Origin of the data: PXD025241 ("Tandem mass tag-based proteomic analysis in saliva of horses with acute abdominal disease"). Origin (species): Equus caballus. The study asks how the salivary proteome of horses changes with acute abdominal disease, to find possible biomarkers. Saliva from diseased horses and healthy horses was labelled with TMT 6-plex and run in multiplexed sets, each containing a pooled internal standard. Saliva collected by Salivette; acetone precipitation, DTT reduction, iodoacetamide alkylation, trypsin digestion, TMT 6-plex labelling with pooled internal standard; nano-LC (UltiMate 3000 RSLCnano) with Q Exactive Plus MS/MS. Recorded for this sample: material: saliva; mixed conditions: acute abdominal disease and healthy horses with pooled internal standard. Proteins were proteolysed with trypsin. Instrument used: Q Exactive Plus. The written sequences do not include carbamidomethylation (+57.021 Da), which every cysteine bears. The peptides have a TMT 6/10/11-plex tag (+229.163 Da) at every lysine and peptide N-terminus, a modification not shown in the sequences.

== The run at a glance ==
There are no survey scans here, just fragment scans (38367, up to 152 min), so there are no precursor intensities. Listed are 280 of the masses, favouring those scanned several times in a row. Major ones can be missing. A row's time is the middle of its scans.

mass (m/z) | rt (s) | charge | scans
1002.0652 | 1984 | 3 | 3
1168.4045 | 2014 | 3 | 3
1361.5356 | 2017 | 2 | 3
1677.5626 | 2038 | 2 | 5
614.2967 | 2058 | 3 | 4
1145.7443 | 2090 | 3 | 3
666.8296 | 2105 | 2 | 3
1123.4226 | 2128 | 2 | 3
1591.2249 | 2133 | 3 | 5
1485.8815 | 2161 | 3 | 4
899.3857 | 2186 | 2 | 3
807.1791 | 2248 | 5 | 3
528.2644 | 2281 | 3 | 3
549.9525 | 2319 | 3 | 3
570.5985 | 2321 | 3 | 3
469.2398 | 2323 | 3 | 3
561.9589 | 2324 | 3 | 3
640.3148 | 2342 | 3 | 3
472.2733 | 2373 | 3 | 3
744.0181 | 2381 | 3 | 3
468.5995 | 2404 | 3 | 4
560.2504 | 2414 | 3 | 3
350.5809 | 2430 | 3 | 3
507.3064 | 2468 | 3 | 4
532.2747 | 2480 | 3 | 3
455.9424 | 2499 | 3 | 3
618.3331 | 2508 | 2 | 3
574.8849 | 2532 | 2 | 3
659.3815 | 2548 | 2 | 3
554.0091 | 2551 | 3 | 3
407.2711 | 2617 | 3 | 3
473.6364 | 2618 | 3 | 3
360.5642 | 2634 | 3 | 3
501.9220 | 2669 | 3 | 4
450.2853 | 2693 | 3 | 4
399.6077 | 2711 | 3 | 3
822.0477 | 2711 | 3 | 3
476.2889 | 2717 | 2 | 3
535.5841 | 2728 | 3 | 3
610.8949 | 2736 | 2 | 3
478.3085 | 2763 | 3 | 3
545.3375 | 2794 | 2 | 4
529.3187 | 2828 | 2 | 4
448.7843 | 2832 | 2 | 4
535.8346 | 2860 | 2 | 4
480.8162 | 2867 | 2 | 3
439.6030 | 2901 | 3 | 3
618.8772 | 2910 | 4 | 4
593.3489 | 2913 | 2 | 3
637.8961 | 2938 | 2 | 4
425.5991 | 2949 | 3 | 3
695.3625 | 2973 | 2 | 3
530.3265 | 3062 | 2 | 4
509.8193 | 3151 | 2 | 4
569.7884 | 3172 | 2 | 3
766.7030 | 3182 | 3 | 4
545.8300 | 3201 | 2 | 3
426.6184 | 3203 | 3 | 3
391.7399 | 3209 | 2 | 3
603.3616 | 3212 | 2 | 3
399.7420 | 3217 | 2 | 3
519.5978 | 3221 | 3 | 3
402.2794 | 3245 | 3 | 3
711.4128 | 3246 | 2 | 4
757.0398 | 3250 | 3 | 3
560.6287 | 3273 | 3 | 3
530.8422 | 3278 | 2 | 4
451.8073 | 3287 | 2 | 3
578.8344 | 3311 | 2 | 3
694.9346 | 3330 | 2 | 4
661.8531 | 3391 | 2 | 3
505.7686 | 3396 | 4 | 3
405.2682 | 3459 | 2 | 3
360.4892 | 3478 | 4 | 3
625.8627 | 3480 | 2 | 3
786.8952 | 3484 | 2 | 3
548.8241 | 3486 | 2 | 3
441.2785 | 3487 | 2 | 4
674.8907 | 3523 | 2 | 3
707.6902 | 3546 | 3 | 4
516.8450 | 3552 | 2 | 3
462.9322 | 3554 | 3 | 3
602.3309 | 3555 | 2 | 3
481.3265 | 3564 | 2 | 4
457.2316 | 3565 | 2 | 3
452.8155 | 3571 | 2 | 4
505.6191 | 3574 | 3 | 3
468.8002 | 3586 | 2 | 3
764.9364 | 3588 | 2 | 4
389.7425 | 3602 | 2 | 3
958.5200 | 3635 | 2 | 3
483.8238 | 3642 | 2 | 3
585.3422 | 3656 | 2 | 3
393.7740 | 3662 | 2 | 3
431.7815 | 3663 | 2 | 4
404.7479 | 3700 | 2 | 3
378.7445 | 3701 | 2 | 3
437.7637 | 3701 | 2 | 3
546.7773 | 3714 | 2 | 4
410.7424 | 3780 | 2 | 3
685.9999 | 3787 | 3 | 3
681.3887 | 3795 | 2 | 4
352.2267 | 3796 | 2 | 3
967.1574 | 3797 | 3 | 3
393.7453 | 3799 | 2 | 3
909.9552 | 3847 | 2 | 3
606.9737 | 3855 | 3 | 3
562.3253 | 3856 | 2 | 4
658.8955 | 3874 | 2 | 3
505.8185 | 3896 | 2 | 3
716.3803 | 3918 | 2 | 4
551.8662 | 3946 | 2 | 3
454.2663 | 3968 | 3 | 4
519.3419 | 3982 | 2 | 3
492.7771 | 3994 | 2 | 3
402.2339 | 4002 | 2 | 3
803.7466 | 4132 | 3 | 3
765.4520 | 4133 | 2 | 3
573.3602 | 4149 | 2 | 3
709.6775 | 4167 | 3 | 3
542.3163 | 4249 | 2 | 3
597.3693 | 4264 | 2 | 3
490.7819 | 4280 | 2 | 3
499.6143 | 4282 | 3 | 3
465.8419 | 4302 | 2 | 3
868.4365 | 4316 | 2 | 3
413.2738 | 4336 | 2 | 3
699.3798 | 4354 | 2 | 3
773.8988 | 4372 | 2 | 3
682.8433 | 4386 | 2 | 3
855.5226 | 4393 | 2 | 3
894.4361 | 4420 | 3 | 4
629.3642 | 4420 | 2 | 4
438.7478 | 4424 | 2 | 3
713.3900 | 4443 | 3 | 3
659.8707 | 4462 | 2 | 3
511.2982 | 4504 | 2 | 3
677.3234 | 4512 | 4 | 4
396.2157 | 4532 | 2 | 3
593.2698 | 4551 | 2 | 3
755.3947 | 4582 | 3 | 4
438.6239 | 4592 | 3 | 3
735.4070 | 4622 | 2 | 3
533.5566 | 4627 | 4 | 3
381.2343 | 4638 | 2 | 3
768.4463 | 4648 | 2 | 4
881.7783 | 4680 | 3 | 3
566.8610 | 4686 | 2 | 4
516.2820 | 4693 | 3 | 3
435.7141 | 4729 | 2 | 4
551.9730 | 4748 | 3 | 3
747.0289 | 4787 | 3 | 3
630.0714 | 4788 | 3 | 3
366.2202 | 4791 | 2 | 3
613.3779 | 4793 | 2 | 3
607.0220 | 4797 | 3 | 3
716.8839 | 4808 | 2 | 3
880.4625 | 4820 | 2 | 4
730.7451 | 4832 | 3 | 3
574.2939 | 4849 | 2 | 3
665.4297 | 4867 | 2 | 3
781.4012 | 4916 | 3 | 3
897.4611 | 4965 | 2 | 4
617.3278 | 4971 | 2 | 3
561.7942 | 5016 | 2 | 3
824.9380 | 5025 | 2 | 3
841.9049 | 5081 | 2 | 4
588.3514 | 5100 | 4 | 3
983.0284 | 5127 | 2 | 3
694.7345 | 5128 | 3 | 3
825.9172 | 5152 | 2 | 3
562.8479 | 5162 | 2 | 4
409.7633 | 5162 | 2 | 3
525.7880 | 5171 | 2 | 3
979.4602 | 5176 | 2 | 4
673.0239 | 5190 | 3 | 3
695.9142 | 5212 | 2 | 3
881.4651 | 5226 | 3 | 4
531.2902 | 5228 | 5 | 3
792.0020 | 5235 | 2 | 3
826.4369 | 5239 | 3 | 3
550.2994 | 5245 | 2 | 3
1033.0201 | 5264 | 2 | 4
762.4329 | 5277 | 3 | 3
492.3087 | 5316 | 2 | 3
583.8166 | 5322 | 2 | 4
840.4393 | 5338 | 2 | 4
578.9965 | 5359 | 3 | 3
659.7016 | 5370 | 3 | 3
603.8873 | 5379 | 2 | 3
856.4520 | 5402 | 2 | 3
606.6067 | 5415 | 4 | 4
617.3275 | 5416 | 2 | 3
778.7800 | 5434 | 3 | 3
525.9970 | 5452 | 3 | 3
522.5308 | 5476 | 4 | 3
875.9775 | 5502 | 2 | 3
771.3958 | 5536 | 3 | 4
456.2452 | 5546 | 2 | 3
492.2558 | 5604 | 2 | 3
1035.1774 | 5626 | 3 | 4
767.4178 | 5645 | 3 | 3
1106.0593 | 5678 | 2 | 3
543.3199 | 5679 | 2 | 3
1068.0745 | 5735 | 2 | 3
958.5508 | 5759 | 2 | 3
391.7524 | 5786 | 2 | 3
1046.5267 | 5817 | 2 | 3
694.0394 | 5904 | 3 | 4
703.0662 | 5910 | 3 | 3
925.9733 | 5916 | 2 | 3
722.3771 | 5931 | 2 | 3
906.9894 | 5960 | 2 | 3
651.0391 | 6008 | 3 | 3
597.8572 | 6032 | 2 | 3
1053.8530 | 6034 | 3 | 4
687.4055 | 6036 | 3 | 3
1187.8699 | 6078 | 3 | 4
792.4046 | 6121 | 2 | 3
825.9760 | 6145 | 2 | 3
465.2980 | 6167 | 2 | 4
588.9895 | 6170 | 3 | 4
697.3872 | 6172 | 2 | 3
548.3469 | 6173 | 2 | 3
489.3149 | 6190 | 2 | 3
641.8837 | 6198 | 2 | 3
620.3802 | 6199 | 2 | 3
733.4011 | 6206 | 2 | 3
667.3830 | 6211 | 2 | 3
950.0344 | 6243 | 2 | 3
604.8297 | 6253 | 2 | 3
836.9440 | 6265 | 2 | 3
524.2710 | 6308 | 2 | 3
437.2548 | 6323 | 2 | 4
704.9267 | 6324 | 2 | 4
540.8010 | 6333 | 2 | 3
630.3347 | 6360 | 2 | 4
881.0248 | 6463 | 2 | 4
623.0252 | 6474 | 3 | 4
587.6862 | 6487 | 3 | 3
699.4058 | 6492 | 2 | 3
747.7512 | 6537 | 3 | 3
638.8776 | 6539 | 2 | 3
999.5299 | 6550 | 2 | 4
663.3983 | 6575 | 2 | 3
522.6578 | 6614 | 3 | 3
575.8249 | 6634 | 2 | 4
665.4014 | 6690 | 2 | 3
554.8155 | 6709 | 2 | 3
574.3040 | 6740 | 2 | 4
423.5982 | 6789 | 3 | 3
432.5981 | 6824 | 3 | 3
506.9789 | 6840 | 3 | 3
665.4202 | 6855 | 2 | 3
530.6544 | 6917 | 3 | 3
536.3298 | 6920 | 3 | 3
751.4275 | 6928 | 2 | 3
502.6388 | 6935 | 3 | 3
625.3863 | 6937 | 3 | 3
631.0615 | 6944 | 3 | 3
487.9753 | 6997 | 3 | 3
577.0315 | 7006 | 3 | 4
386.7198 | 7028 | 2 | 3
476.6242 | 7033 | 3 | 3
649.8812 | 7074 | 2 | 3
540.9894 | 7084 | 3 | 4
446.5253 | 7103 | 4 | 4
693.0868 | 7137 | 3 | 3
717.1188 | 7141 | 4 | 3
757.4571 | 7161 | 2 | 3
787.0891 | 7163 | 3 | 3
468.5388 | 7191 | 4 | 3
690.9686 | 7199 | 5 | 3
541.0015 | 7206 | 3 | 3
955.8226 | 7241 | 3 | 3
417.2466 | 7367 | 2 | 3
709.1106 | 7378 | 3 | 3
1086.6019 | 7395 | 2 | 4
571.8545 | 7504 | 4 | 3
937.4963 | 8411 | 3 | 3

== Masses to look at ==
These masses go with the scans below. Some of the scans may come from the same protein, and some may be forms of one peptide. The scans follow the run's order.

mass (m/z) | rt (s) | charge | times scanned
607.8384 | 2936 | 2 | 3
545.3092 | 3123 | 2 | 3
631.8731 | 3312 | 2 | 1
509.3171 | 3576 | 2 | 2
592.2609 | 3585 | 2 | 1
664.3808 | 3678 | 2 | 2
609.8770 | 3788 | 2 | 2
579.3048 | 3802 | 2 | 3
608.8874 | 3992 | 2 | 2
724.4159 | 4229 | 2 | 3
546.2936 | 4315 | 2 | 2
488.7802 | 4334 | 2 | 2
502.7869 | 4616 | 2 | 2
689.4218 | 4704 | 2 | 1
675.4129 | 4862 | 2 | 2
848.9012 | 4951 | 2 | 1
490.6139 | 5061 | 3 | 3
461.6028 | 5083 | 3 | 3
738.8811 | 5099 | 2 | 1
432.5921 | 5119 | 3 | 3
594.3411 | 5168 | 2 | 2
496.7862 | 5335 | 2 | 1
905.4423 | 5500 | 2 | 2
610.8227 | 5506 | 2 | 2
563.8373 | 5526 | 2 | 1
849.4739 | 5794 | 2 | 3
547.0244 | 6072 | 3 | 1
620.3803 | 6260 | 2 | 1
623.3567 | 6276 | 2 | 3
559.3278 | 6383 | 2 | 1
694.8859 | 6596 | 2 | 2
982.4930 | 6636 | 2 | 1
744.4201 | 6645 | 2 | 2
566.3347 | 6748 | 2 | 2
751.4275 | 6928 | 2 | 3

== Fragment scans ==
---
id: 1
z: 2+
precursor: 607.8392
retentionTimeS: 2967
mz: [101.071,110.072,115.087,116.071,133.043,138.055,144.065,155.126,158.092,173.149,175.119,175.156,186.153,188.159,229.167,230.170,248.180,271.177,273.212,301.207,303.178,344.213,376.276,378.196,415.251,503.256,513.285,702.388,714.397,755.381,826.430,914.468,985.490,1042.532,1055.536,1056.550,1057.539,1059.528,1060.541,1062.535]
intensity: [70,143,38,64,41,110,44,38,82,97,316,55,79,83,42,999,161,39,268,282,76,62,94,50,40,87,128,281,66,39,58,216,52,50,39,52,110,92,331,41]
Putative peptide: APDGQGATLR
Match probability: 99%
Competing matches: -
From: Parotid secretory protein (Q0PMN3)
Peak annotations: 101.071 [Imm-Q], 158.092 [y1-NH3], 175.119 [y1], 230.170 [cleaved tag], 271.177 [y2-NH3], 273.212 [a1], 301.207 [b1], 513.285 [b3], 702.388 [y7], 755.381 [b6], 826.430 [b7], 914.468 [y9]

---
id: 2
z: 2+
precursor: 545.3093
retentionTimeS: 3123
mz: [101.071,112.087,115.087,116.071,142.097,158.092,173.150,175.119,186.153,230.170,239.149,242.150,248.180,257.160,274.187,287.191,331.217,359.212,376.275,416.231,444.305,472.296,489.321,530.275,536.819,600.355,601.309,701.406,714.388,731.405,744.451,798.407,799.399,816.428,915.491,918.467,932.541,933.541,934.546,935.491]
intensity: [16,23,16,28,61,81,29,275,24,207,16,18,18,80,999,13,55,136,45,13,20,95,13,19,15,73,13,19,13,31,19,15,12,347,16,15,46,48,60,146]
Putative peptide: ELQTDVR
Match probability: 99%
Competing matches: -
From: Parotid secretory protein (Q0PMN3)
Peak annotations: 101.071 [Imm-Q], 112.087 [Imm-R-NH3], 158.092 [y1-NH3], 175.119 [y1], 230.170 [cleaved tag], 242.150 [LQ internal], 257.160 [y2-NH3], 274.187 [y2], 331.217 [a1], 359.212 [b1], 444.305 [a2], 472.296 [b2], 600.355 [b3], 701.406 [b4], 731.405 [y6], 799.399 [b5-NH3], 816.428 [b5], 915.491 [b6]

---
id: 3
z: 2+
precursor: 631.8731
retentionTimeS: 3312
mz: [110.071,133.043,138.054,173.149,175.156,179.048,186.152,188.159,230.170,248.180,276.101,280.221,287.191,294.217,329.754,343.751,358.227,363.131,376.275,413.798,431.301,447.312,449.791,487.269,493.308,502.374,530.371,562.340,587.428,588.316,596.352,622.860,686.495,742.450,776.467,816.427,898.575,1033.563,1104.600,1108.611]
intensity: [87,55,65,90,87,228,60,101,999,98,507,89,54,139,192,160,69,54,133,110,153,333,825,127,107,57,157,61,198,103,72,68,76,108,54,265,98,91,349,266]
Putative peptide: GAETIDKA
Match probability: 99%
Competing matches: -
From: Parotid secretory protein (Q0PMN3)
Peak annotations: 230.170 [cleaved tag], 287.191 [b1], 358.227 [b2], 447.312 [y2], 487.269 [b3], 562.340 [y3], 588.316 [b4], 622.860 [p-H2O++], 776.467 [y5], 816.427 [b6]

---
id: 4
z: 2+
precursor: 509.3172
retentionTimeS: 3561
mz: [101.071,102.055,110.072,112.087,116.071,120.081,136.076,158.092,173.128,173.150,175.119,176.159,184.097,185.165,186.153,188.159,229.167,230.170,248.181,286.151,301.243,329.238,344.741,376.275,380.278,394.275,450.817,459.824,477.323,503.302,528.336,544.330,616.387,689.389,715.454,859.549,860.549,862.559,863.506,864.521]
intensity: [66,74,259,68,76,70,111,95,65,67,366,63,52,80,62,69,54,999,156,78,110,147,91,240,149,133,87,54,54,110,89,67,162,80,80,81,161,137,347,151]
Putative peptide: VSSLVQR
Match probability: 98%
Competing matches: -
From: Parotid secretory protein (Q0PMN3)
Peak annotations: 101.071 [Imm-Q], 112.087 [Imm-R-NH3], 158.092 [y1-NH3], 175.119 [y1], 230.170 [cleaved tag], 286.151 [y2-NH3], 301.243 [a1], 329.238 [b1], 503.302 [b3], 616.387 [b4], 689.389 [y6], 715.454 [b5]

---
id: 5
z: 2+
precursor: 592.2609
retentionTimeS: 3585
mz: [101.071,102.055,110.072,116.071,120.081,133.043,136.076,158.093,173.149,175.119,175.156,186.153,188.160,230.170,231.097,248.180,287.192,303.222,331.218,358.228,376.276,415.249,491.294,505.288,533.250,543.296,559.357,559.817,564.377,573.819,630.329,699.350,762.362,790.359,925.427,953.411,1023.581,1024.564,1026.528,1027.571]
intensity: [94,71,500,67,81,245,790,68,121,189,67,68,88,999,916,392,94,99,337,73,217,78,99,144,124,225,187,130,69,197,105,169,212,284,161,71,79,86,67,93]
Putative peptide: TPDSCYPD
Match probability: 98%
Competing matches: -
From: Joining chain of multimeric IgA and IgM (A0A9L0RV55)
Peak annotations: 133.043 [Imm-C(cam)], 136.076 [Imm-Y], 230.170 [cleaved tag], 231.097 [y2], 303.222 [a1], 331.218 [b1], 543.296 [b3], 630.329 [b4], 762.362 [a5], 790.359 [b5]

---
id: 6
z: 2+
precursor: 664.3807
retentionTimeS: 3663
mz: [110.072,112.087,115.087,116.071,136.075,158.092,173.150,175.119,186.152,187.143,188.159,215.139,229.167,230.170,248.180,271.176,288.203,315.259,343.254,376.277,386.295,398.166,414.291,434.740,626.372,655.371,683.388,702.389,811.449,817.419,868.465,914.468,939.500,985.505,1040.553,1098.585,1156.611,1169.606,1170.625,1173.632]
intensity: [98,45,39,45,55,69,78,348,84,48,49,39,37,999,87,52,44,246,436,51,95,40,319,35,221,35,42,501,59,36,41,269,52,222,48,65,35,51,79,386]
Against scan 1, this peptide measures about 113.08 Da heavier. Recurring here: that scan's y1, y7 and y9. Moved by the same mass: that scan's b1 to 414.291 (b2 here), b3 to 626.372 (b4 here), b6 to 868.465 (b7 here), b7 to 939.500 (b8 here).
Putative peptide: LAPDGQGATLR
Match probability: 99%
Competing matches: -
From: Parotid secretory protein (Q0PMN3)
Peak annotations: 112.087 [Imm-R-NH3], 158.092 [y1-NH3], 175.119 [y1], 187.143 [TL-CO internal], 215.139 [TL internal], 230.170 [cleaved tag], 271.176 [y2-NH3], 288.203 [y2], 315.259 [a1], 343.254 [b1], 386.295 [a2], 398.166 [PDGQ internal], 414.291 [b2], 626.372 [b4], 655.371 [p-H2O++], 683.388 [b5], 702.389 [y7], 811.449 [b6], 817.419 [y8], 868.465 [b7], 914.468 [y9], 939.500 [b8], 985.505 [y10], 1040.553 [b9]

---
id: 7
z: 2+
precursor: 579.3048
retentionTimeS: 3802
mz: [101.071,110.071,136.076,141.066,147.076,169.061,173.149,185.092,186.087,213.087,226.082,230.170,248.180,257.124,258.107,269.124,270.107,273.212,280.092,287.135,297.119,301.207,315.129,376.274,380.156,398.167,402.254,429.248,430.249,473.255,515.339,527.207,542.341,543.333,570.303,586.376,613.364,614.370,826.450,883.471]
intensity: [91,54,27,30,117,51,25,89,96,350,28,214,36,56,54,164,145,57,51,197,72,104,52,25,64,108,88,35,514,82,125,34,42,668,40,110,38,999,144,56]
Putative peptide: AELAPDGQGA
Match probability: 99%
Competing matches: -
From: Parotid secretory protein (Q0PMN3)
Peak annotations: 101.071 [Imm-Q], 147.076 [y2], 185.092 [PD-CO internal], 186.087 [GQ internal], 213.087 [PD internal], 230.170 [cleaved tag], 257.124 [y3-H2O], 258.107 [y3-NH3], 270.107 [PDG internal], 273.212 [a1], 301.207 [b1], 315.129 [y4-NH3], 398.167 [PDGQ internal], 402.254 [a2], 430.249 [b2], 515.339 [a3], 527.207 [y6-NH3], 543.333 [b3], 570.303 [p-H2O++], 586.376 [a4], 614.370 [b4], 826.450 [b6], 883.471 [b7]

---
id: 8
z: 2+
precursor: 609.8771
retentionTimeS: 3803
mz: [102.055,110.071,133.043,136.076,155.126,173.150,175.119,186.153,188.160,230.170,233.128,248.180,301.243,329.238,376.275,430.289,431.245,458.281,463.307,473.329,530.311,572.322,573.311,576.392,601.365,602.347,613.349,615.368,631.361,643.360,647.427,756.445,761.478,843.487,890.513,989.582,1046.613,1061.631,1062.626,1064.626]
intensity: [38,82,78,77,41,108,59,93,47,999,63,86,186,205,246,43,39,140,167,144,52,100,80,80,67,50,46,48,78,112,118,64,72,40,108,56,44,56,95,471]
Putative peptide: VENALSK
Match probability: 99%
Competing matches: -
From: Parotid secretory protein (Q0PMN3)
Peak annotations: 102.055 [Imm-E], 230.170 [cleaved tag], 301.243 [a1], 329.238 [b1], 376.275 [y1], 430.289 [a2], 458.281 [b2], 463.307 [y2], 572.322 [b3], 576.392 [y3], 601.365 [p-NH3++], 615.368 [a4], 643.360 [b4], 647.427 [y4], 756.445 [b5], 761.478 [y5], 890.513 [y6]

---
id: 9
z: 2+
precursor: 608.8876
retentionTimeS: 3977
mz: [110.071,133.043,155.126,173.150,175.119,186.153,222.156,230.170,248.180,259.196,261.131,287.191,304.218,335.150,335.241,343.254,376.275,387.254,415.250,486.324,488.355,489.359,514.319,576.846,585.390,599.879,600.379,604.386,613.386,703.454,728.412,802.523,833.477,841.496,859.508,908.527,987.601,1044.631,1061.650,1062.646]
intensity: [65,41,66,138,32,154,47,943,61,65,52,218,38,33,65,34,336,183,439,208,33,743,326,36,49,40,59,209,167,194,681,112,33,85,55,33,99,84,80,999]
Putative peptide: GQVVDLK
Match probability: 99%
Competing matches: -
From: Parotid secretory protein (Q0PMN3)
Peak annotations: 230.170 [cleaved tag], 259.196 [a1], 287.191 [b1], 376.275 [y1], 387.254 [a2], 415.250 [b2], 486.324 [a3], 489.359 [y2], 514.319 [b3], 585.390 [a4], 599.879 [p-H2O++], 600.379 [p-NH3++], 604.386 [y3], 613.386 [b4], 703.454 [y4], 728.412 [b5], 802.523 [y5], 841.496 [b6]

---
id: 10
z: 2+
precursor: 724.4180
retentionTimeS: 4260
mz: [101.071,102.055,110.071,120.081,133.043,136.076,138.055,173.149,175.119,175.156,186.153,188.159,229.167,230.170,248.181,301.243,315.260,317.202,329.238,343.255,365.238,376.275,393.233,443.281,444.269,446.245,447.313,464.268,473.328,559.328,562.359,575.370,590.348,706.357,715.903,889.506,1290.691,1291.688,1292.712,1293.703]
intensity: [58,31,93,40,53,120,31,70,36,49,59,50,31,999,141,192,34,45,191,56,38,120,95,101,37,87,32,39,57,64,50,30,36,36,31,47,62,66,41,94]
Putative peptide: SEIWQQAK
Match probability: 90%
Competing matches: -
From: Parotid secretory protein (Q0PMN3)
Peak annotations: 101.071 [Imm-Q], 102.055 [Imm-E], 230.170 [cleaved tag], 317.202 [b1], 376.275 [y1], 446.245 [b2], 447.313 [y2], 559.328 [b3], 575.370 [y3], 715.903 [p-NH3++], 889.506 [y5]

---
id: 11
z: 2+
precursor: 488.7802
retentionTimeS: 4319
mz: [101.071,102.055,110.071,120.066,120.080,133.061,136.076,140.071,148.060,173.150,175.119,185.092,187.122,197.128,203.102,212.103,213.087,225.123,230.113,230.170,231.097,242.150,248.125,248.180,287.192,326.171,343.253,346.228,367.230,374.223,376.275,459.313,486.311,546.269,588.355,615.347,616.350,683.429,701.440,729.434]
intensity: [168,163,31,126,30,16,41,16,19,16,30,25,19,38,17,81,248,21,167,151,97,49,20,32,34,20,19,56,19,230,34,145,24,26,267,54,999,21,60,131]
Putative peptide: GSLELQT
Match probability: 95%
Competing matches: -
From: Parotid secretory protein (Q0PMN3)
Peak annotations: 101.071 [Imm-Q], 102.055 [y1-H2O], 120.066 [y1], 230.113 [y2-H2O], 230.170 [cleaved tag], 231.097 [y2-NH3], 242.150 [LQ internal], 248.125 [y2], 287.192 [b1], 346.228 [a2], 374.223 [b2], 459.313 [a3], 588.355 [a4], 616.350 [b4], 701.440 [a5], 729.434 [b5]

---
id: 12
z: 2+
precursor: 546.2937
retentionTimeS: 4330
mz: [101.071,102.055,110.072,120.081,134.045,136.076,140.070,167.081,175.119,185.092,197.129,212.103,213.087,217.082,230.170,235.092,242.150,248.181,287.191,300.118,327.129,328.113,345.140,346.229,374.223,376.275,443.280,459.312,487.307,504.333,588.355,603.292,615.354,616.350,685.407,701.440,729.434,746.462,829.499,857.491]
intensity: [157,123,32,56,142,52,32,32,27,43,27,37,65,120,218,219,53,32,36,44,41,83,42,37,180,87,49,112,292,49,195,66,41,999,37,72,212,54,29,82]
Relative to scan 11, this peptide measures about 115.03 Da heavier. Shared peaks include scan 11's b1, b2, b4 and b5. Shifted by that mass: that scan's y1 to 235.092 (y2 here).
Putative peptide: GSLELQTD
Match probability: 99%
Competing matches: -
From: Parotid secretory protein (Q0PMN3)
Peak annotations: 101.071 [Imm-Q], 102.055 [Imm-E], 134.045 [y1], 217.082 [y2-H2O], 230.170 [cleaved tag], 235.092 [y2], 242.150 [LQ internal], 287.191 [b1], 345.140 [y3-H2O], 346.229 [a2], 374.223 [b2], 459.312 [a3], 487.307 [b3], 588.355 [a4], 616.350 [b4], 701.440 [a5], 729.434 [b5], 829.499 [a6], 857.491 [b6]

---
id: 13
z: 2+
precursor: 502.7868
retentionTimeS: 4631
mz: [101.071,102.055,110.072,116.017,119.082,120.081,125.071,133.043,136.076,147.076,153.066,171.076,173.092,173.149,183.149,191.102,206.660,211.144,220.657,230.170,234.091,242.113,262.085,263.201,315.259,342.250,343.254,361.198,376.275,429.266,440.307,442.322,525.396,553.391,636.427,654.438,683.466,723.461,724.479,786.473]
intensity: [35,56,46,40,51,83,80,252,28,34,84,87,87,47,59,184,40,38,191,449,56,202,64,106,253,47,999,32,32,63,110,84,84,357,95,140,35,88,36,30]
Putative peptide: IPITCTA
Match probability: 95%
Competing matches: -
From: Parotid secretory protein (Q0PMN3)
Peak annotations: 133.043 [Imm-C(cam)], 173.092 [y2-H2O], 183.149 [PI-CO internal], 191.102 [y2], 211.144 [PI internal], 230.170 [cleaved tag], 234.091 [TC-CO internal], 262.085 [TC internal], 315.259 [a1], 343.254 [b1], 440.307 [b2], 525.396 [a3], 553.391 [b3], 636.427 [b4-H2O], 654.438 [b4]

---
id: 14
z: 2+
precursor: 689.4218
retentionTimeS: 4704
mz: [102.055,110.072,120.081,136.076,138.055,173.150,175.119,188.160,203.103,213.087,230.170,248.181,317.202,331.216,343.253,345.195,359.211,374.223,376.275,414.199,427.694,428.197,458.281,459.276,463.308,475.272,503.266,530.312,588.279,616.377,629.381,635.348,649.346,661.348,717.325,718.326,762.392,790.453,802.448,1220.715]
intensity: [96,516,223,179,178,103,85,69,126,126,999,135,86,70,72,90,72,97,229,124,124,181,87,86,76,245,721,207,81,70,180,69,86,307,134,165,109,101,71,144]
Putative peptide: DSLTGVLSK
Match probability: 70%
Competing matches: -
From: Parotid secretory protein (Q0PMN3), if the peptide is right
Peak annotations: 230.170 [cleaved tag], 317.202 [a1], 345.195 [b1], 376.275 [y1], 463.308 [y2], 802.448 [b6]

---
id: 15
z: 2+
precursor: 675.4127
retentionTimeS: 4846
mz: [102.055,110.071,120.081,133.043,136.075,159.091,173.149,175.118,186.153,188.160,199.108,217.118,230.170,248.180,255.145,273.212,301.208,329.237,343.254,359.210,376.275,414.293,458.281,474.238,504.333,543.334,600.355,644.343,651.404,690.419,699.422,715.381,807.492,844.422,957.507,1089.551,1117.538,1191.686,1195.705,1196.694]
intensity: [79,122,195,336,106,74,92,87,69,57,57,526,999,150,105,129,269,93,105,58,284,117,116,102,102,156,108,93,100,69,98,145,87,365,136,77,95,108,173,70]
Putative peptide: ALEGVFQK
Match probability: 99%
Competing matches: -
From: Parotid secretory protein (Q0PMN3)
Peak annotations: 102.055 [Imm-E], 120.081 [Imm-F], 230.170 [cleaved tag], 273.212 [a1], 301.208 [b1], 376.275 [y1], 414.293 [b2], 504.333 [y2], 543.334 [b3], 600.355 [b4], 651.404 [y3], 699.422 [b5], 807.492 [y5]

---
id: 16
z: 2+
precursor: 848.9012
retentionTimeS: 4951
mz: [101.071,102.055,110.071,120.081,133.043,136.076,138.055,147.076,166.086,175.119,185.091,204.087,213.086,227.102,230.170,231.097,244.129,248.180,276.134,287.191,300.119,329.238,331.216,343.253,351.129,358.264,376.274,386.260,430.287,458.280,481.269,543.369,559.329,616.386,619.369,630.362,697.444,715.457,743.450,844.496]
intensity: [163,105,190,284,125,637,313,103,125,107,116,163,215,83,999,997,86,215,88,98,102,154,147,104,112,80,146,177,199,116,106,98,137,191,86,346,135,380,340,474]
Putative peptide: VETALTPDSCYPD
Match probability: 99%
Competing matches: -
From: Joining chain of multimeric IgA and IgM (A0A9L0RV55)
Peak annotations: 102.055 [Imm-E], 133.043 [Imm-C(cam)], 136.076 [Imm-Y], 213.086 [y2-H2O], 230.170 [cleaved tag], 231.097 [y2], 300.119 [PDS internal], 329.238 [b1], 430.287 [a2], 458.280 [b2], 559.329 [b3], 630.362 [b4], 715.457 [a5], 743.450 [b5], 844.496 [b6]

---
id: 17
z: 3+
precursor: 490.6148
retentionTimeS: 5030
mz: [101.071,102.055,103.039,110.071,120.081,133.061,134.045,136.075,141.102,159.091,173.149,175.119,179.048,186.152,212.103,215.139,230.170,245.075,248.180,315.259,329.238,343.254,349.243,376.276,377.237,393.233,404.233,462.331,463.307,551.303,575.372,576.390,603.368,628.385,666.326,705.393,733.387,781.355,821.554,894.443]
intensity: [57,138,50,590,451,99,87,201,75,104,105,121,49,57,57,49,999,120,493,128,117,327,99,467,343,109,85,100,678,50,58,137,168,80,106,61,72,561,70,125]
Putative peptide: SSFDDLISK
Match probability: 99%
Competing matches: -
From: Parotid secretory protein (Q0PMN3)
Peak annotations: 120.081 [Imm-F], 230.170 [cleaved tag], 376.276 [y1], 404.233 [b2], 463.307 [y2], 551.303 [b3], 576.390 [y3], 666.326 [b4], 781.355 [b5], 894.443 [b6]

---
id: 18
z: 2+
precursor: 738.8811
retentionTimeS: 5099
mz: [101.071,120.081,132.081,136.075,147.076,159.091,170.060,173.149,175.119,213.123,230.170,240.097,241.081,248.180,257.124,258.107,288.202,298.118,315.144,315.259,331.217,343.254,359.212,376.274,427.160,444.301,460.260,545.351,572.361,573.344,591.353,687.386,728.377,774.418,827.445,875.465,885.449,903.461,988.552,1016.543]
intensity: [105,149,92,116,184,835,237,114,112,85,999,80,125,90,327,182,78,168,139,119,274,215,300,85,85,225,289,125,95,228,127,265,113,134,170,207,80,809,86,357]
Putative peptide: TIQDSEIWQQ
Match probability: 99%
Competing matches: -
From: Parotid secretory protein (Q0PMN3)
Peak annotations: 101.071 [Imm-Q], 147.076 [y1], 159.091 [Imm-W], 230.170 [cleaved tag], 257.124 [y2-H2O], 258.107 [y2-NH3], 331.217 [b1], 444.301 [b2], 572.361 [b3], 687.386 [b4], 774.418 [b5], 875.465 [a6], 885.449 [b6-H2O], 903.461 [b6], 988.552 [a7], 1016.543 [b7]

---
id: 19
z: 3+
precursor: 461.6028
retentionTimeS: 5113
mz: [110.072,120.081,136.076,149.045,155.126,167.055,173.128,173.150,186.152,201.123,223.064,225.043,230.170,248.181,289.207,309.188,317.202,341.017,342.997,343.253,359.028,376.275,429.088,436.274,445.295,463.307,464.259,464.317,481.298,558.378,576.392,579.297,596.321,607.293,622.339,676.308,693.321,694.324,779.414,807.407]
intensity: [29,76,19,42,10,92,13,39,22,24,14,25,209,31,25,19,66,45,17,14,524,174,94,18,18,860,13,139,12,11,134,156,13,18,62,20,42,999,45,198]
Against scan 17, the neutral mass is about 87.04 Da lighter. The peaks in common include that scan's y1, y2 and y3. Shifted by that mass: scan 17's b2 to 317.202 (b1 here), b4 to 579.297 (b3 here), b5 to 694.324 (b4 here), b6 to 807.407 (b5 here).
Putative peptide: SFDDLISK
Match probability: 99%
Competing matches: -
From: Parotid secretory protein (Q0PMN3)
Peak annotations: 120.081 [Imm-F], 173.128 [IS-CO internal], 201.123 [IS internal], 230.170 [cleaved tag], 289.207 [a1], 317.202 [b1], 376.275 [y1], 436.274 [a2], 445.295 [y2-H2O], 463.307 [y2], 558.378 [y3-H2O], 576.392 [y3], 579.297 [b3], 676.308 [b4-H2O], 694.324 [b4], 779.414 [a5], 807.407 [b5]

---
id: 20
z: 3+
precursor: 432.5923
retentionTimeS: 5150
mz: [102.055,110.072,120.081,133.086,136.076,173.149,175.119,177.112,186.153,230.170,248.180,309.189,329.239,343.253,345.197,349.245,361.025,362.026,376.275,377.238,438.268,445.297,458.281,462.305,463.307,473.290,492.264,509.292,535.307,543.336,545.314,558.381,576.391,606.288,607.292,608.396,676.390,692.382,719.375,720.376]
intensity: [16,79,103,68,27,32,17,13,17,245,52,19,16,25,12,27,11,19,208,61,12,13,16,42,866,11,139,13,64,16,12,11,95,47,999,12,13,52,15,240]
Compared with scan 19, this peptide measures about 87.03 Da lighter. Recurring here: that scan's y1, y2 and y3. Shifted by that mass: scan 19's b3 to 492.264 (b2 here), b4 to 607.292 (b3 here), b5 to 720.376 (b4 here).
Putative peptide: FDDLISK
Match probability: 99%
Competing matches: -
From: Parotid secretory protein (Q0PMN3)
Peak annotations: 120.081 [Imm-F], 230.170 [cleaved tag], 349.245 [a1], 376.275 [y1], 377.238 [b1], 445.297 [y2-H2O], 463.307 [y2], 492.264 [b2], 558.381 [y3-H2O], 576.391 [y3], 607.292 [b3], 692.382 [a4], 720.376 [b4]

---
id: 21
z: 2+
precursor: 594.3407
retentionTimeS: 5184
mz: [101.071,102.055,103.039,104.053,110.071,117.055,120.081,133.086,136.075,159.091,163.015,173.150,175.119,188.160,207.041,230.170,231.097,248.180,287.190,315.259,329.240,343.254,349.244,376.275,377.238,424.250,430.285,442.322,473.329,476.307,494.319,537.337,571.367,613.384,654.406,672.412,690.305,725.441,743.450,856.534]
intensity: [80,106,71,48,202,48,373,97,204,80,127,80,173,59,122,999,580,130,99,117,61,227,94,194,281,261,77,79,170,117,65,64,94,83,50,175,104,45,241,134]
Putative peptide: IVETALTPD
Match probability: 99%
Competing matches: -
From: Joining chain of multimeric IgA and IgM (A0A9L0RV55)
Peak annotations: 102.055 [Imm-E], 230.170 [cleaved tag], 231.097 [y2], 315.259 [a1], 343.254 [b1], 442.322 [b2], 571.367 [b3], 654.406 [b4-H2O], 672.412 [b4], 725.441 [b5-H2O], 743.450 [b5], 856.534 [b6]

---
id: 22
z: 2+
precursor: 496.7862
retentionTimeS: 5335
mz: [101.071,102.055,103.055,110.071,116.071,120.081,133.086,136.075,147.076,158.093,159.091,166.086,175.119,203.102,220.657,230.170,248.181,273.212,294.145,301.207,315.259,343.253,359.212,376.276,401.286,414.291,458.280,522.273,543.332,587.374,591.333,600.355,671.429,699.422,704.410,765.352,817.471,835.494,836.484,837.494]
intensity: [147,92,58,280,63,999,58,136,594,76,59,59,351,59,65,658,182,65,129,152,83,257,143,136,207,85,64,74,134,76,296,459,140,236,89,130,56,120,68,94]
Compared with scan 15, this peptide measures about 357.25 Da lighter. Recurring here: scan 15's b1, b2, b3, b4 and b5. Moved by the same mass: that scan's y2 to 147.076 (y1 here), y3 to 294.145 (y2 here).
Putative peptide: ALEGVFQ
Match probability: 99%
Competing matches: -
From: Parotid secretory protein (Q0PMN3)
Peak annotations: 101.071 [Imm-Q], 102.055 [Imm-E], 120.081 [Imm-F], 147.076 [y1], 230.170 [cleaved tag], 273.212 [a1], 294.145 [y2], 301.207 [b1], 414.291 [b2], 543.332 [b3], 600.355 [b4], 671.429 [a5], 699.422 [b5]

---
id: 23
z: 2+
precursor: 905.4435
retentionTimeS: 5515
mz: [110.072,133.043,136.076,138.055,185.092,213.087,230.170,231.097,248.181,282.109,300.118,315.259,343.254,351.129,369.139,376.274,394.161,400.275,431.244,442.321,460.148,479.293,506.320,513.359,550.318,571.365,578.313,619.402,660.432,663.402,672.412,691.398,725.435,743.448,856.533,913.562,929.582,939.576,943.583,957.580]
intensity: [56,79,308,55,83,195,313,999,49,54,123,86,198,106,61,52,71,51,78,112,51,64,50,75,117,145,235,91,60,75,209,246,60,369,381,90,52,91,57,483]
Relative to scan 16, the neutral mass is about 113.08 Da heavier. Recurring here: that scan's y2. Shifted by that mass: scan 16's b1 to 442.321 (b2 here), b2 to 571.365 (b3 here), b3 to 672.412 (b4 here), b4 to 743.448 (b5 here), b5 to 856.533 (b6 here).
Putative peptide: IVETALTPDSCYPD
Match probability: 99%
Competing matches: -
From: Joining chain of multimeric IgA and IgM (A0A9L0RV55)
Peak annotations: 133.043 [Imm-C(cam)], 136.076 [Imm-Y], 213.087 [y2-H2O], 230.170 [cleaved tag], 231.097 [y2], 282.109 [PDS-H2O internal], 300.118 [PDS internal], 315.259 [a1], 343.254 [b1], 394.161 [y3], 442.321 [b2], 460.148 [PDSC internal], 571.365 [b3], 672.412 [b4], 725.435 [b5-H2O], 743.448 [b5], 856.533 [b6], 929.582 [a7], 939.576 [b7-H2O], 957.580 [b7]

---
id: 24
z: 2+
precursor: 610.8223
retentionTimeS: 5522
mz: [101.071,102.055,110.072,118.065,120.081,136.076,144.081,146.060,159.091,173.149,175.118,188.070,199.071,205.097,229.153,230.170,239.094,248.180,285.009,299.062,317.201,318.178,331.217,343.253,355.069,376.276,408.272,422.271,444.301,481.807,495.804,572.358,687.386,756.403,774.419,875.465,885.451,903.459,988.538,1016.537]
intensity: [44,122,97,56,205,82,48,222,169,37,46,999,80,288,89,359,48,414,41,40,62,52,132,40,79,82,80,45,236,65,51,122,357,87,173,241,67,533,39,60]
Relative to scan 18, the neutral mass is about 256.12 Da lighter. The peaks in common include that scan's b1, b2, b3, b4, b5, b6 and b7.
Putative peptide: TIQDSEIW
Match probability: 99%
Competing matches: -
From: Parotid secretory protein (Q0PMN3)
Peak annotations: 101.071 [Imm-Q], 102.055 [Imm-E], 159.091 [Imm-W], 205.097 [y1], 230.170 [cleaved tag], 318.178 [y2], 331.217 [b1], 444.301 [b2], 572.358 [b3], 687.386 [b4], 756.403 [b5-H2O], 774.419 [b5], 875.465 [a6], 885.451 [b6-H2O], 903.459 [b6], 1016.537 [b7]

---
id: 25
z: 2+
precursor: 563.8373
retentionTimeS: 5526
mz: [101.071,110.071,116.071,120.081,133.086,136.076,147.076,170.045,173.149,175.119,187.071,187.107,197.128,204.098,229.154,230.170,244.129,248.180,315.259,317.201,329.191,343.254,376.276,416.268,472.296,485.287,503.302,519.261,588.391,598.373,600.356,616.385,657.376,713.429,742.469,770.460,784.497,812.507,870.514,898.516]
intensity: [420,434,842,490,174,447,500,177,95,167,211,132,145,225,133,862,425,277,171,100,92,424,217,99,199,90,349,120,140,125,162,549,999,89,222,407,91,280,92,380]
Putative peptide: LEQGIQLP
Match probability: 99%
Competing matches: -
From: Parotid secretory protein (Q0PMN3)
Peak annotations: 101.071 [Imm-Q], 116.071 [y1], 229.154 [y2], 230.170 [cleaved tag], 315.259 [a1], 343.254 [b1], 472.296 [b2], 600.356 [b3], 657.376 [b4], 742.469 [a5], 770.460 [b5], 898.516 [b6]

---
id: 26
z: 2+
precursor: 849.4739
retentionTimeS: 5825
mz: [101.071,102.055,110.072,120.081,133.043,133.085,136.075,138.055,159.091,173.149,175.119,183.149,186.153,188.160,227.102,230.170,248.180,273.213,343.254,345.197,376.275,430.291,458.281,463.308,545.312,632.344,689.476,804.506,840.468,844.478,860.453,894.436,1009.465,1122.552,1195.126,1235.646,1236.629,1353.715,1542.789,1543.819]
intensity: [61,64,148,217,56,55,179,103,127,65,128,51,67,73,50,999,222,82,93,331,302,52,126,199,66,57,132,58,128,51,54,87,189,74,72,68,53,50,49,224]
Compared with scan 17, the neutral mass is about 228.11 Da heavier. The peaks in common include scan 17's y1 and y2. Moved by the same mass: scan 17's b2 to 632.344 (b4 here), b4 to 894.436 (b6 here), b5 to 1009.465 (b7 here), b6 to 1122.552 (b8 here), y3 to 804.506 (y5 here).
Putative peptide: DISSFDDLISK
Match probability: 99%
Competing matches: -
From: Parotid secretory protein (Q0PMN3)
Peak annotations: 120.081 [Imm-F], 230.170 [cleaved tag], 345.197 [b1], 376.275 [y1], 458.281 [b2], 463.308 [y2], 545.312 [b3], 632.344 [b4], 689.476 [y4], 804.506 [y5], 840.468 [p-H2O++], 894.436 [b6], 1009.465 [b7], 1122.552 [b8], 1235.646 [b9]

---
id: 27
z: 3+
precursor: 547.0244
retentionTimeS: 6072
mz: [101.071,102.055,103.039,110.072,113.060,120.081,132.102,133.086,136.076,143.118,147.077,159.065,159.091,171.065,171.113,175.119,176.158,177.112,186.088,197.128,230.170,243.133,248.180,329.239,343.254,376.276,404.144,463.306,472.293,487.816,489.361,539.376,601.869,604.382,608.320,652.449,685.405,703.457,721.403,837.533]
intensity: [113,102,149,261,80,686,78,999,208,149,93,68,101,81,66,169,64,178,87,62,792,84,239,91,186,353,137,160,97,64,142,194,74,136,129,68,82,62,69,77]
Against scan 9, the neutral mass is about 422.29 Da heavier. The peaks in common include that scan's y1, y2, y3 and y4. Moved by the same mass: that scan's b2 to 837.533 (b6 here).
Putative peptide: LPVIGQVVDLK
Match probability: 99%
Competing matches: -
From: Parotid secretory protein (Q0PMN3)
Peak annotations: 101.071 [Imm-Q], 230.170 [cleaved tag], 343.254 [b1], 376.276 [y1], 489.361 [y2], 539.376 [b3], 604.382 [y3], 703.457 [y4], 837.533 [b6]

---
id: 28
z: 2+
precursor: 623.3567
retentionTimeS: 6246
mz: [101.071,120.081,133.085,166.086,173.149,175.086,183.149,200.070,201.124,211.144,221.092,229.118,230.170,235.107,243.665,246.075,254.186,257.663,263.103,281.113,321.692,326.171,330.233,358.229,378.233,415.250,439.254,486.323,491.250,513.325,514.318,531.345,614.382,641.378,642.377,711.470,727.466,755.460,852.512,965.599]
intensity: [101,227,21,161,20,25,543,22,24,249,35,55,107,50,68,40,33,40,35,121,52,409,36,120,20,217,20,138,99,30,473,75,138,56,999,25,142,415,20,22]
Putative peptide: QGVQLPLDF
Match probability: 99%
Competing matches: -
From: a variant or close relative of Parotid secretory protein (Q0PMN3)
Peak annotations: 101.071 [Imm-Q], 120.081 [Imm-F], 166.086 [y1], 183.149 [LP-CO internal], 201.124 [LD-CO internal], 211.144 [LP internal], 229.118 [LD internal], 230.170 [cleaved tag], 263.103 [y2-H2O], 281.113 [y2], 326.171 [PLD internal], 330.233 [a1], 358.229 [b1], 415.250 [b2], 439.254 [LPLD internal], 486.323 [a3], 491.250 [y4], 514.318 [b3], 614.382 [a4], 642.377 [b4], 727.466 [a5], 755.460 [b5], 852.512 [b6], 965.599 [b7]

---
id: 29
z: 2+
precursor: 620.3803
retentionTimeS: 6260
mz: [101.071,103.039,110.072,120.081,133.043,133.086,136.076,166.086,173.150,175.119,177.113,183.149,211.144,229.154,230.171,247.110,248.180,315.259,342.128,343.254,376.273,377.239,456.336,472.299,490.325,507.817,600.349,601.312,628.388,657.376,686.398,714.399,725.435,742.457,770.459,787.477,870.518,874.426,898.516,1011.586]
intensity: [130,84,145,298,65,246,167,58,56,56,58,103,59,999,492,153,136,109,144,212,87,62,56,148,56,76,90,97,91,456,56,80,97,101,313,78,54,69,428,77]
Compared with scan 25, the neutral mass is about 113.09 Da heavier. Shared peaks include that scan's b1, b2, b3, b4, b5 and b6. Moved by the same mass: that scan's y1 to 229.154 (y2 here).
Putative peptide: LEQGIQLPL
Match probability: 99%
Competing matches: -
From: Parotid secretory protein (Q0PMN3)
Peak annotations: 101.071 [Imm-Q], 211.144 [y2-H2O], 229.154 [y2], 230.171 [cleaved tag], 315.259 [a1], 343.254 [b1], 472.299 [b2], 600.349 [b3], 657.376 [b4], 770.459 [b5], 870.518 [a6], 898.516 [b6]

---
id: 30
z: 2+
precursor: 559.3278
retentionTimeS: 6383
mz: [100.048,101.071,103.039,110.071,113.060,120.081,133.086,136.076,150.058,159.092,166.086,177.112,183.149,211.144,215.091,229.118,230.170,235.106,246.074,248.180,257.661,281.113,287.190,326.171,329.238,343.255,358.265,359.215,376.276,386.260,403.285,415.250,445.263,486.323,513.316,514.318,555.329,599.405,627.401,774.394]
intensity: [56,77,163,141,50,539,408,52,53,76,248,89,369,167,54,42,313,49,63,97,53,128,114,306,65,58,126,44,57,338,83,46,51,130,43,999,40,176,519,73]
Relative to scan 28, this peptide measures about 128.06 Da lighter. Shared peaks include that scan's y1 and y2. Shifted by that mass: scan 28's b2 to 287.190 (b1 here), b3 to 386.260 (b2 here), b4 to 514.318 (b3 here), b5 to 627.401 (b4 here).
Putative peptide: GVQLPLDF
Match probability: 99%
Competing matches: -
From: a variant or close relative of Parotid secretory protein (Q0PMN3)
Peak annotations: 101.071 [Imm-Q], 120.081 [Imm-F], 166.086 [y1], 183.149 [LP-CO internal], 211.144 [LP internal], 229.118 [LD internal], 230.170 [cleaved tag], 281.113 [y2], 287.190 [b1], 326.171 [PLD internal], 358.265 [a2], 386.260 [b2], 486.323 [a3], 514.318 [b3], 599.405 [a4], 627.401 [b4]

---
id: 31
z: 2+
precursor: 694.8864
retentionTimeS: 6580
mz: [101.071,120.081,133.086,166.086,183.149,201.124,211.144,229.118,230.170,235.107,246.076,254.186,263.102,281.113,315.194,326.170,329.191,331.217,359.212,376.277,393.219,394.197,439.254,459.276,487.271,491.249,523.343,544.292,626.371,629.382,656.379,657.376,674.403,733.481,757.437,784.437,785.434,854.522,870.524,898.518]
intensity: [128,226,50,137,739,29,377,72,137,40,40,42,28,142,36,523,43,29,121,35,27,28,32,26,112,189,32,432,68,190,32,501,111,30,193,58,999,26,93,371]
Putative peptide: EQGIQLPLDF
Match probability: 99%
Competing matches: -
From: Parotid secretory protein (Q0PMN3)
Peak annotations: 101.071 [Imm-Q], 120.081 [Imm-F], 166.086 [y1], 183.149 [LP-CO internal], 201.124 [LD-CO internal], 211.144 [LP internal], 229.118 [LD internal], 230.170 [cleaved tag], 263.102 [y2-H2O], 281.113 [y2], 326.170 [PLD internal], 331.217 [a1], 359.212 [b1], 394.197 [y3], 439.254 [LPLD internal], 459.276 [a2], 487.271 [b2], 491.249 [y4], 544.292 [b3], 629.382 [a4], 657.376 [b4], 757.437 [a5], 785.434 [b5], 870.524 [a6], 898.518 [b6]

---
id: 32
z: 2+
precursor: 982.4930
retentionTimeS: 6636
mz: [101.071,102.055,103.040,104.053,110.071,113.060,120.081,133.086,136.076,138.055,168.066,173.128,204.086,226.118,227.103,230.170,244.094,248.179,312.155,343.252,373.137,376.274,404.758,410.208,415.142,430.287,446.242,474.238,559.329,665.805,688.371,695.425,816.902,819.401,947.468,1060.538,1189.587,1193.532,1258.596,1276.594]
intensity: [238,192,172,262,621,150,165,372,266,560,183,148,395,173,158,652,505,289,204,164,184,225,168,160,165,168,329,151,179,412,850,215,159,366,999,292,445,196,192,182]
Putative peptide: TDLEMQIESLNEELA
Match probability: 99%
Competing matches: -
Peak annotations: 101.071 [Imm-Q], 102.055 [Imm-E], 104.053 [Imm-M], 230.170 [cleaved tag], 446.242 [b2], 559.329 [b3], 688.371 [b4], 819.401 [b5], 947.468 [b6], 1060.538 [b7], 1189.587 [b8], 1258.596 [b9-H2O], 1276.594 [y11]

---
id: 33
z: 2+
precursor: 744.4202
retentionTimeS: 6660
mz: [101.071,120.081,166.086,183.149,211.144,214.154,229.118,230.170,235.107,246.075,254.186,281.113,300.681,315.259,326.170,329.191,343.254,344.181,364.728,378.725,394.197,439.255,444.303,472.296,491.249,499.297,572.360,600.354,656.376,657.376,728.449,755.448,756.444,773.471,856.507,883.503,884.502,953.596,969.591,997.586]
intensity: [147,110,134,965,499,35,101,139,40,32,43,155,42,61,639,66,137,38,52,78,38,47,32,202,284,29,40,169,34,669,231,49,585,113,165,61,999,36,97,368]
Relative to scan 28, this peptide measures about 242.13 Da heavier. The peaks in common include scan 28's y1, y2 and y4. Shifted by that mass: that scan's b1 to 600.354 (b3 here), b2 to 657.376 (b4 here), b3 to 756.444 (b5 here), b4 to 884.502 (b6 here), b5 to 997.586 (b7 here).
Putative peptide: LEQGVQLPLDF
Match probability: 99%
Competing matches: -
From: a variant or close relative of Parotid secretory protein (Q0PMN3)
Peak annotations: 101.071 [Imm-Q], 120.081 [Imm-F], 166.086 [y1], 183.149 [LP-CO internal], 211.144 [LP internal], 229.118 [LD internal], 230.170 [cleaved tag], 281.113 [y2], 315.259 [a1], 326.170 [PLD internal], 343.254 [b1], 394.197 [y3], 439.255 [LPLD internal], 444.303 [a2], 472.296 [b2], 491.249 [y4], 572.360 [a3], 600.354 [b3], 657.376 [b4], 728.449 [a5], 756.444 [b5], 856.507 [a6], 884.502 [b6], 969.591 [a7], 997.586 [b7]

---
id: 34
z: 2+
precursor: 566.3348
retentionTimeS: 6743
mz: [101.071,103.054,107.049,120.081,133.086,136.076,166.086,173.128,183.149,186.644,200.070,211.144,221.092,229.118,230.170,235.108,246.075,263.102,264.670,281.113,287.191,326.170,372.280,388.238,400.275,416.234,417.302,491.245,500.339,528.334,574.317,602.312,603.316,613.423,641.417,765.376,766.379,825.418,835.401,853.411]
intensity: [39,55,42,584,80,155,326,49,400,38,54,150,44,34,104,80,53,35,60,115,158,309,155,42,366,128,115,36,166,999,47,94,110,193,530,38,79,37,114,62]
Against scan 31, this peptide measures about 257.10 Da lighter. Shared peaks include that scan's y1, y2 and y4. Shifted by that mass: that scan's b3 to 287.191 (b1 here), b4 to 400.275 (b2 here), b5 to 528.334 (b3 here), b6 to 641.417 (b4 here).
Putative peptide: GIQLPLDF
Match probability: 99%
Competing matches: -
From: Parotid secretory protein (Q0PMN3)
Peak annotations: 101.071 [Imm-Q], 120.081 [Imm-F], 166.086 [y1], 183.149 [LP-CO internal], 211.144 [LP internal], 229.118 [LD internal], 230.170 [cleaved tag], 263.102 [y2-H2O], 281.113 [y2], 287.191 [b1], 326.170 [PLD internal], 372.280 [a2], 400.275 [b2], 491.245 [y4], 500.339 [a3], 528.334 [b3], 613.423 [a4], 641.417 [b4]

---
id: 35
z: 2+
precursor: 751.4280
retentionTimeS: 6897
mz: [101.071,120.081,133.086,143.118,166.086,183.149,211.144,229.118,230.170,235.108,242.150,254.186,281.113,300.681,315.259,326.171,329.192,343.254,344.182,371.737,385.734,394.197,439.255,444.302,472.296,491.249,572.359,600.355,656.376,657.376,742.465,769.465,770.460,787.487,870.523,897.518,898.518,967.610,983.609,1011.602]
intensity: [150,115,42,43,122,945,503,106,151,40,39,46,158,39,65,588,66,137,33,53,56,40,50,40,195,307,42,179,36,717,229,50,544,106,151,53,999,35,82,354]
Relative to scan 31, the neutral mass is about 113.08 Da heavier. Shared peaks include that scan's y1, y2, y3 and y4. Moved by the same mass: scan 31's b1 to 472.296 (b2 here), b2 to 600.355 (b3 here), b3 to 657.376 (b4 here), b4 to 770.460 (b5 here), b5 to 898.518 (b6 here).
Putative peptide: LEQGIQLPLDF
Match probability: 99%
Competing matches: -
From: Parotid secretory protein (Q0PMN3)
Peak annotations: 101.071 [Imm-Q], 120.081 [Imm-F], 166.086 [y1], 183.149 [LP-CO internal], 211.144 [LP internal], 229.118 [LD internal], 230.170 [cleaved tag], 242.150 [IQ internal], 281.113 [y2], 315.259 [a1], 326.171 [PLD internal], 343.254 [b1], 394.197 [y3], 439.255 [LPLD internal], 444.302 [a2], 472.296 [b2], 491.249 [y4], 572.359 [a3], 600.355 [b3], 657.376 [b4], 742.465 [a5], 770.460 [b5], 870.523 [a6], 898.518 [b6], 983.609 [a7], 1011.602 [b7]

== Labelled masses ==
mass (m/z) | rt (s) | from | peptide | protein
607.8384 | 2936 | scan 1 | APDGQGATLR | Parotid secretory protein (Q0PMN3)
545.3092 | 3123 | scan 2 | ELQTDVR | Parotid secretory protein (Q0PMN3)
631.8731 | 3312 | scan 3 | GAETIDKA | Parotid secretory protein (Q0PMN3)
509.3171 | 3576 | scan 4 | VSSLVQR | Parotid secretory protein (Q0PMN3)
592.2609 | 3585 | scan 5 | TPDSCYPD | Joining chain of multimeric IgA and IgM (A0A9L0RV55)
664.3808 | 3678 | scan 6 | LAPDGQGATLR | Parotid secretory protein (Q0PMN3)
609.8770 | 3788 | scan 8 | VENALSK | Parotid secretory protein (Q0PMN3)
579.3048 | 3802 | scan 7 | AELAPDGQGA | Parotid secretory protein (Q0PMN3)
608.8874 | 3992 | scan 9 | GQVVDLK | Parotid secretory protein (Q0PMN3)
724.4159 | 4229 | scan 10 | SEIWQQAK | Parotid secretory protein (Q0PMN3)
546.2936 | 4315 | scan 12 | GSLELQTD | Parotid secretory protein (Q0PMN3)
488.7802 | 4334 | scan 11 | GSLELQT | Parotid secretory protein (Q0PMN3)
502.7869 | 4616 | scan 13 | IPITCTA | Parotid secretory protein (Q0PMN3)
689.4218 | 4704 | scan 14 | DSLTGVLSK (uncertain) | Parotid secretory protein (Q0PMN3), if the peptide is right
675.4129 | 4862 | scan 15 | ALEGVFQK | Parotid secretory protein (Q0PMN3)
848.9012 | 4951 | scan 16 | VETALTPDSCYPD | Joining chain of multimeric IgA and IgM (A0A9L0RV55)
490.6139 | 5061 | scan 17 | SSFDDLISK | Parotid secretory protein (Q0PMN3)
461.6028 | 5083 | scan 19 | SFDDLISK | Parotid secretory protein (Q0PMN3)
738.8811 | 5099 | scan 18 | TIQDSEIWQQ | Parotid secretory protein (Q0PMN3)
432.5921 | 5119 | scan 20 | FDDLISK | Parotid secretory protein (Q0PMN3)
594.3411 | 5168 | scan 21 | IVETALTPD | Joining chain of multimeric IgA and IgM (A0A9L0RV55)
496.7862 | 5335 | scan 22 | ALEGVFQ | Parotid secretory protein (Q0PMN3)
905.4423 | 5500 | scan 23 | IVETALTPDSCYPD | Joining chain of multimeric IgA and IgM (A0A9L0RV55)
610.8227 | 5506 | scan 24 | TIQDSEIW | Parotid secretory protein (Q0PMN3)
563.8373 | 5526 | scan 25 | LEQGIQLP | Parotid secretory protein (Q0PMN3)
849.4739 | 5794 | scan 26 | DISSFDDLISK | Parotid secretory protein (Q0PMN3)
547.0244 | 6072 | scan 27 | LPVIGQVVDLK | Parotid secretory protein (Q0PMN3)
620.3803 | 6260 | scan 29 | LEQGIQLPL | Parotid secretory protein (Q0PMN3)
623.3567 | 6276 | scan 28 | QGVQLPLDF | a variant or close relative of Parotid secretory protein (Q0PMN3)
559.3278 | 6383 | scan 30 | GVQLPLDF | a variant or close relative of Parotid secretory protein (Q0PMN3)
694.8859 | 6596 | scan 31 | EQGIQLPLDF | Parotid secretory protein (Q0PMN3)
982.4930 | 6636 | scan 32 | TDLEMQIESLNEELA | -
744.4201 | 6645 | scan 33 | LEQGVQLPLDF | a variant or close relative of Parotid secretory protein (Q0PMN3)
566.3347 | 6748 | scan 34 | GIQLPLDF | Parotid secretory protein (Q0PMN3)
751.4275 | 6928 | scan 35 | LEQGIQLPLDF | Parotid secretory protein (Q0PMN3)

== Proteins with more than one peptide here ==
- Scans 1, 2, 3, 4, 6, 7, 8, 9, 10, 11, 12, 13, 15, 17, 18, 19, 20, 22, 24, 25, 26, 27, 28, 29, 30, 31, 33, 34 and 35: 29 peptides of Parotid secretory protein (Q0PMN3) or of its close relatives. Scan 14 may belong here too.
- Scans 5, 16, 21 and 23: 4 peptides of Joining chain of multimeric IgA and IgM (A0A9L0RV55). These scans cover residues 338-351 of its 351 residues.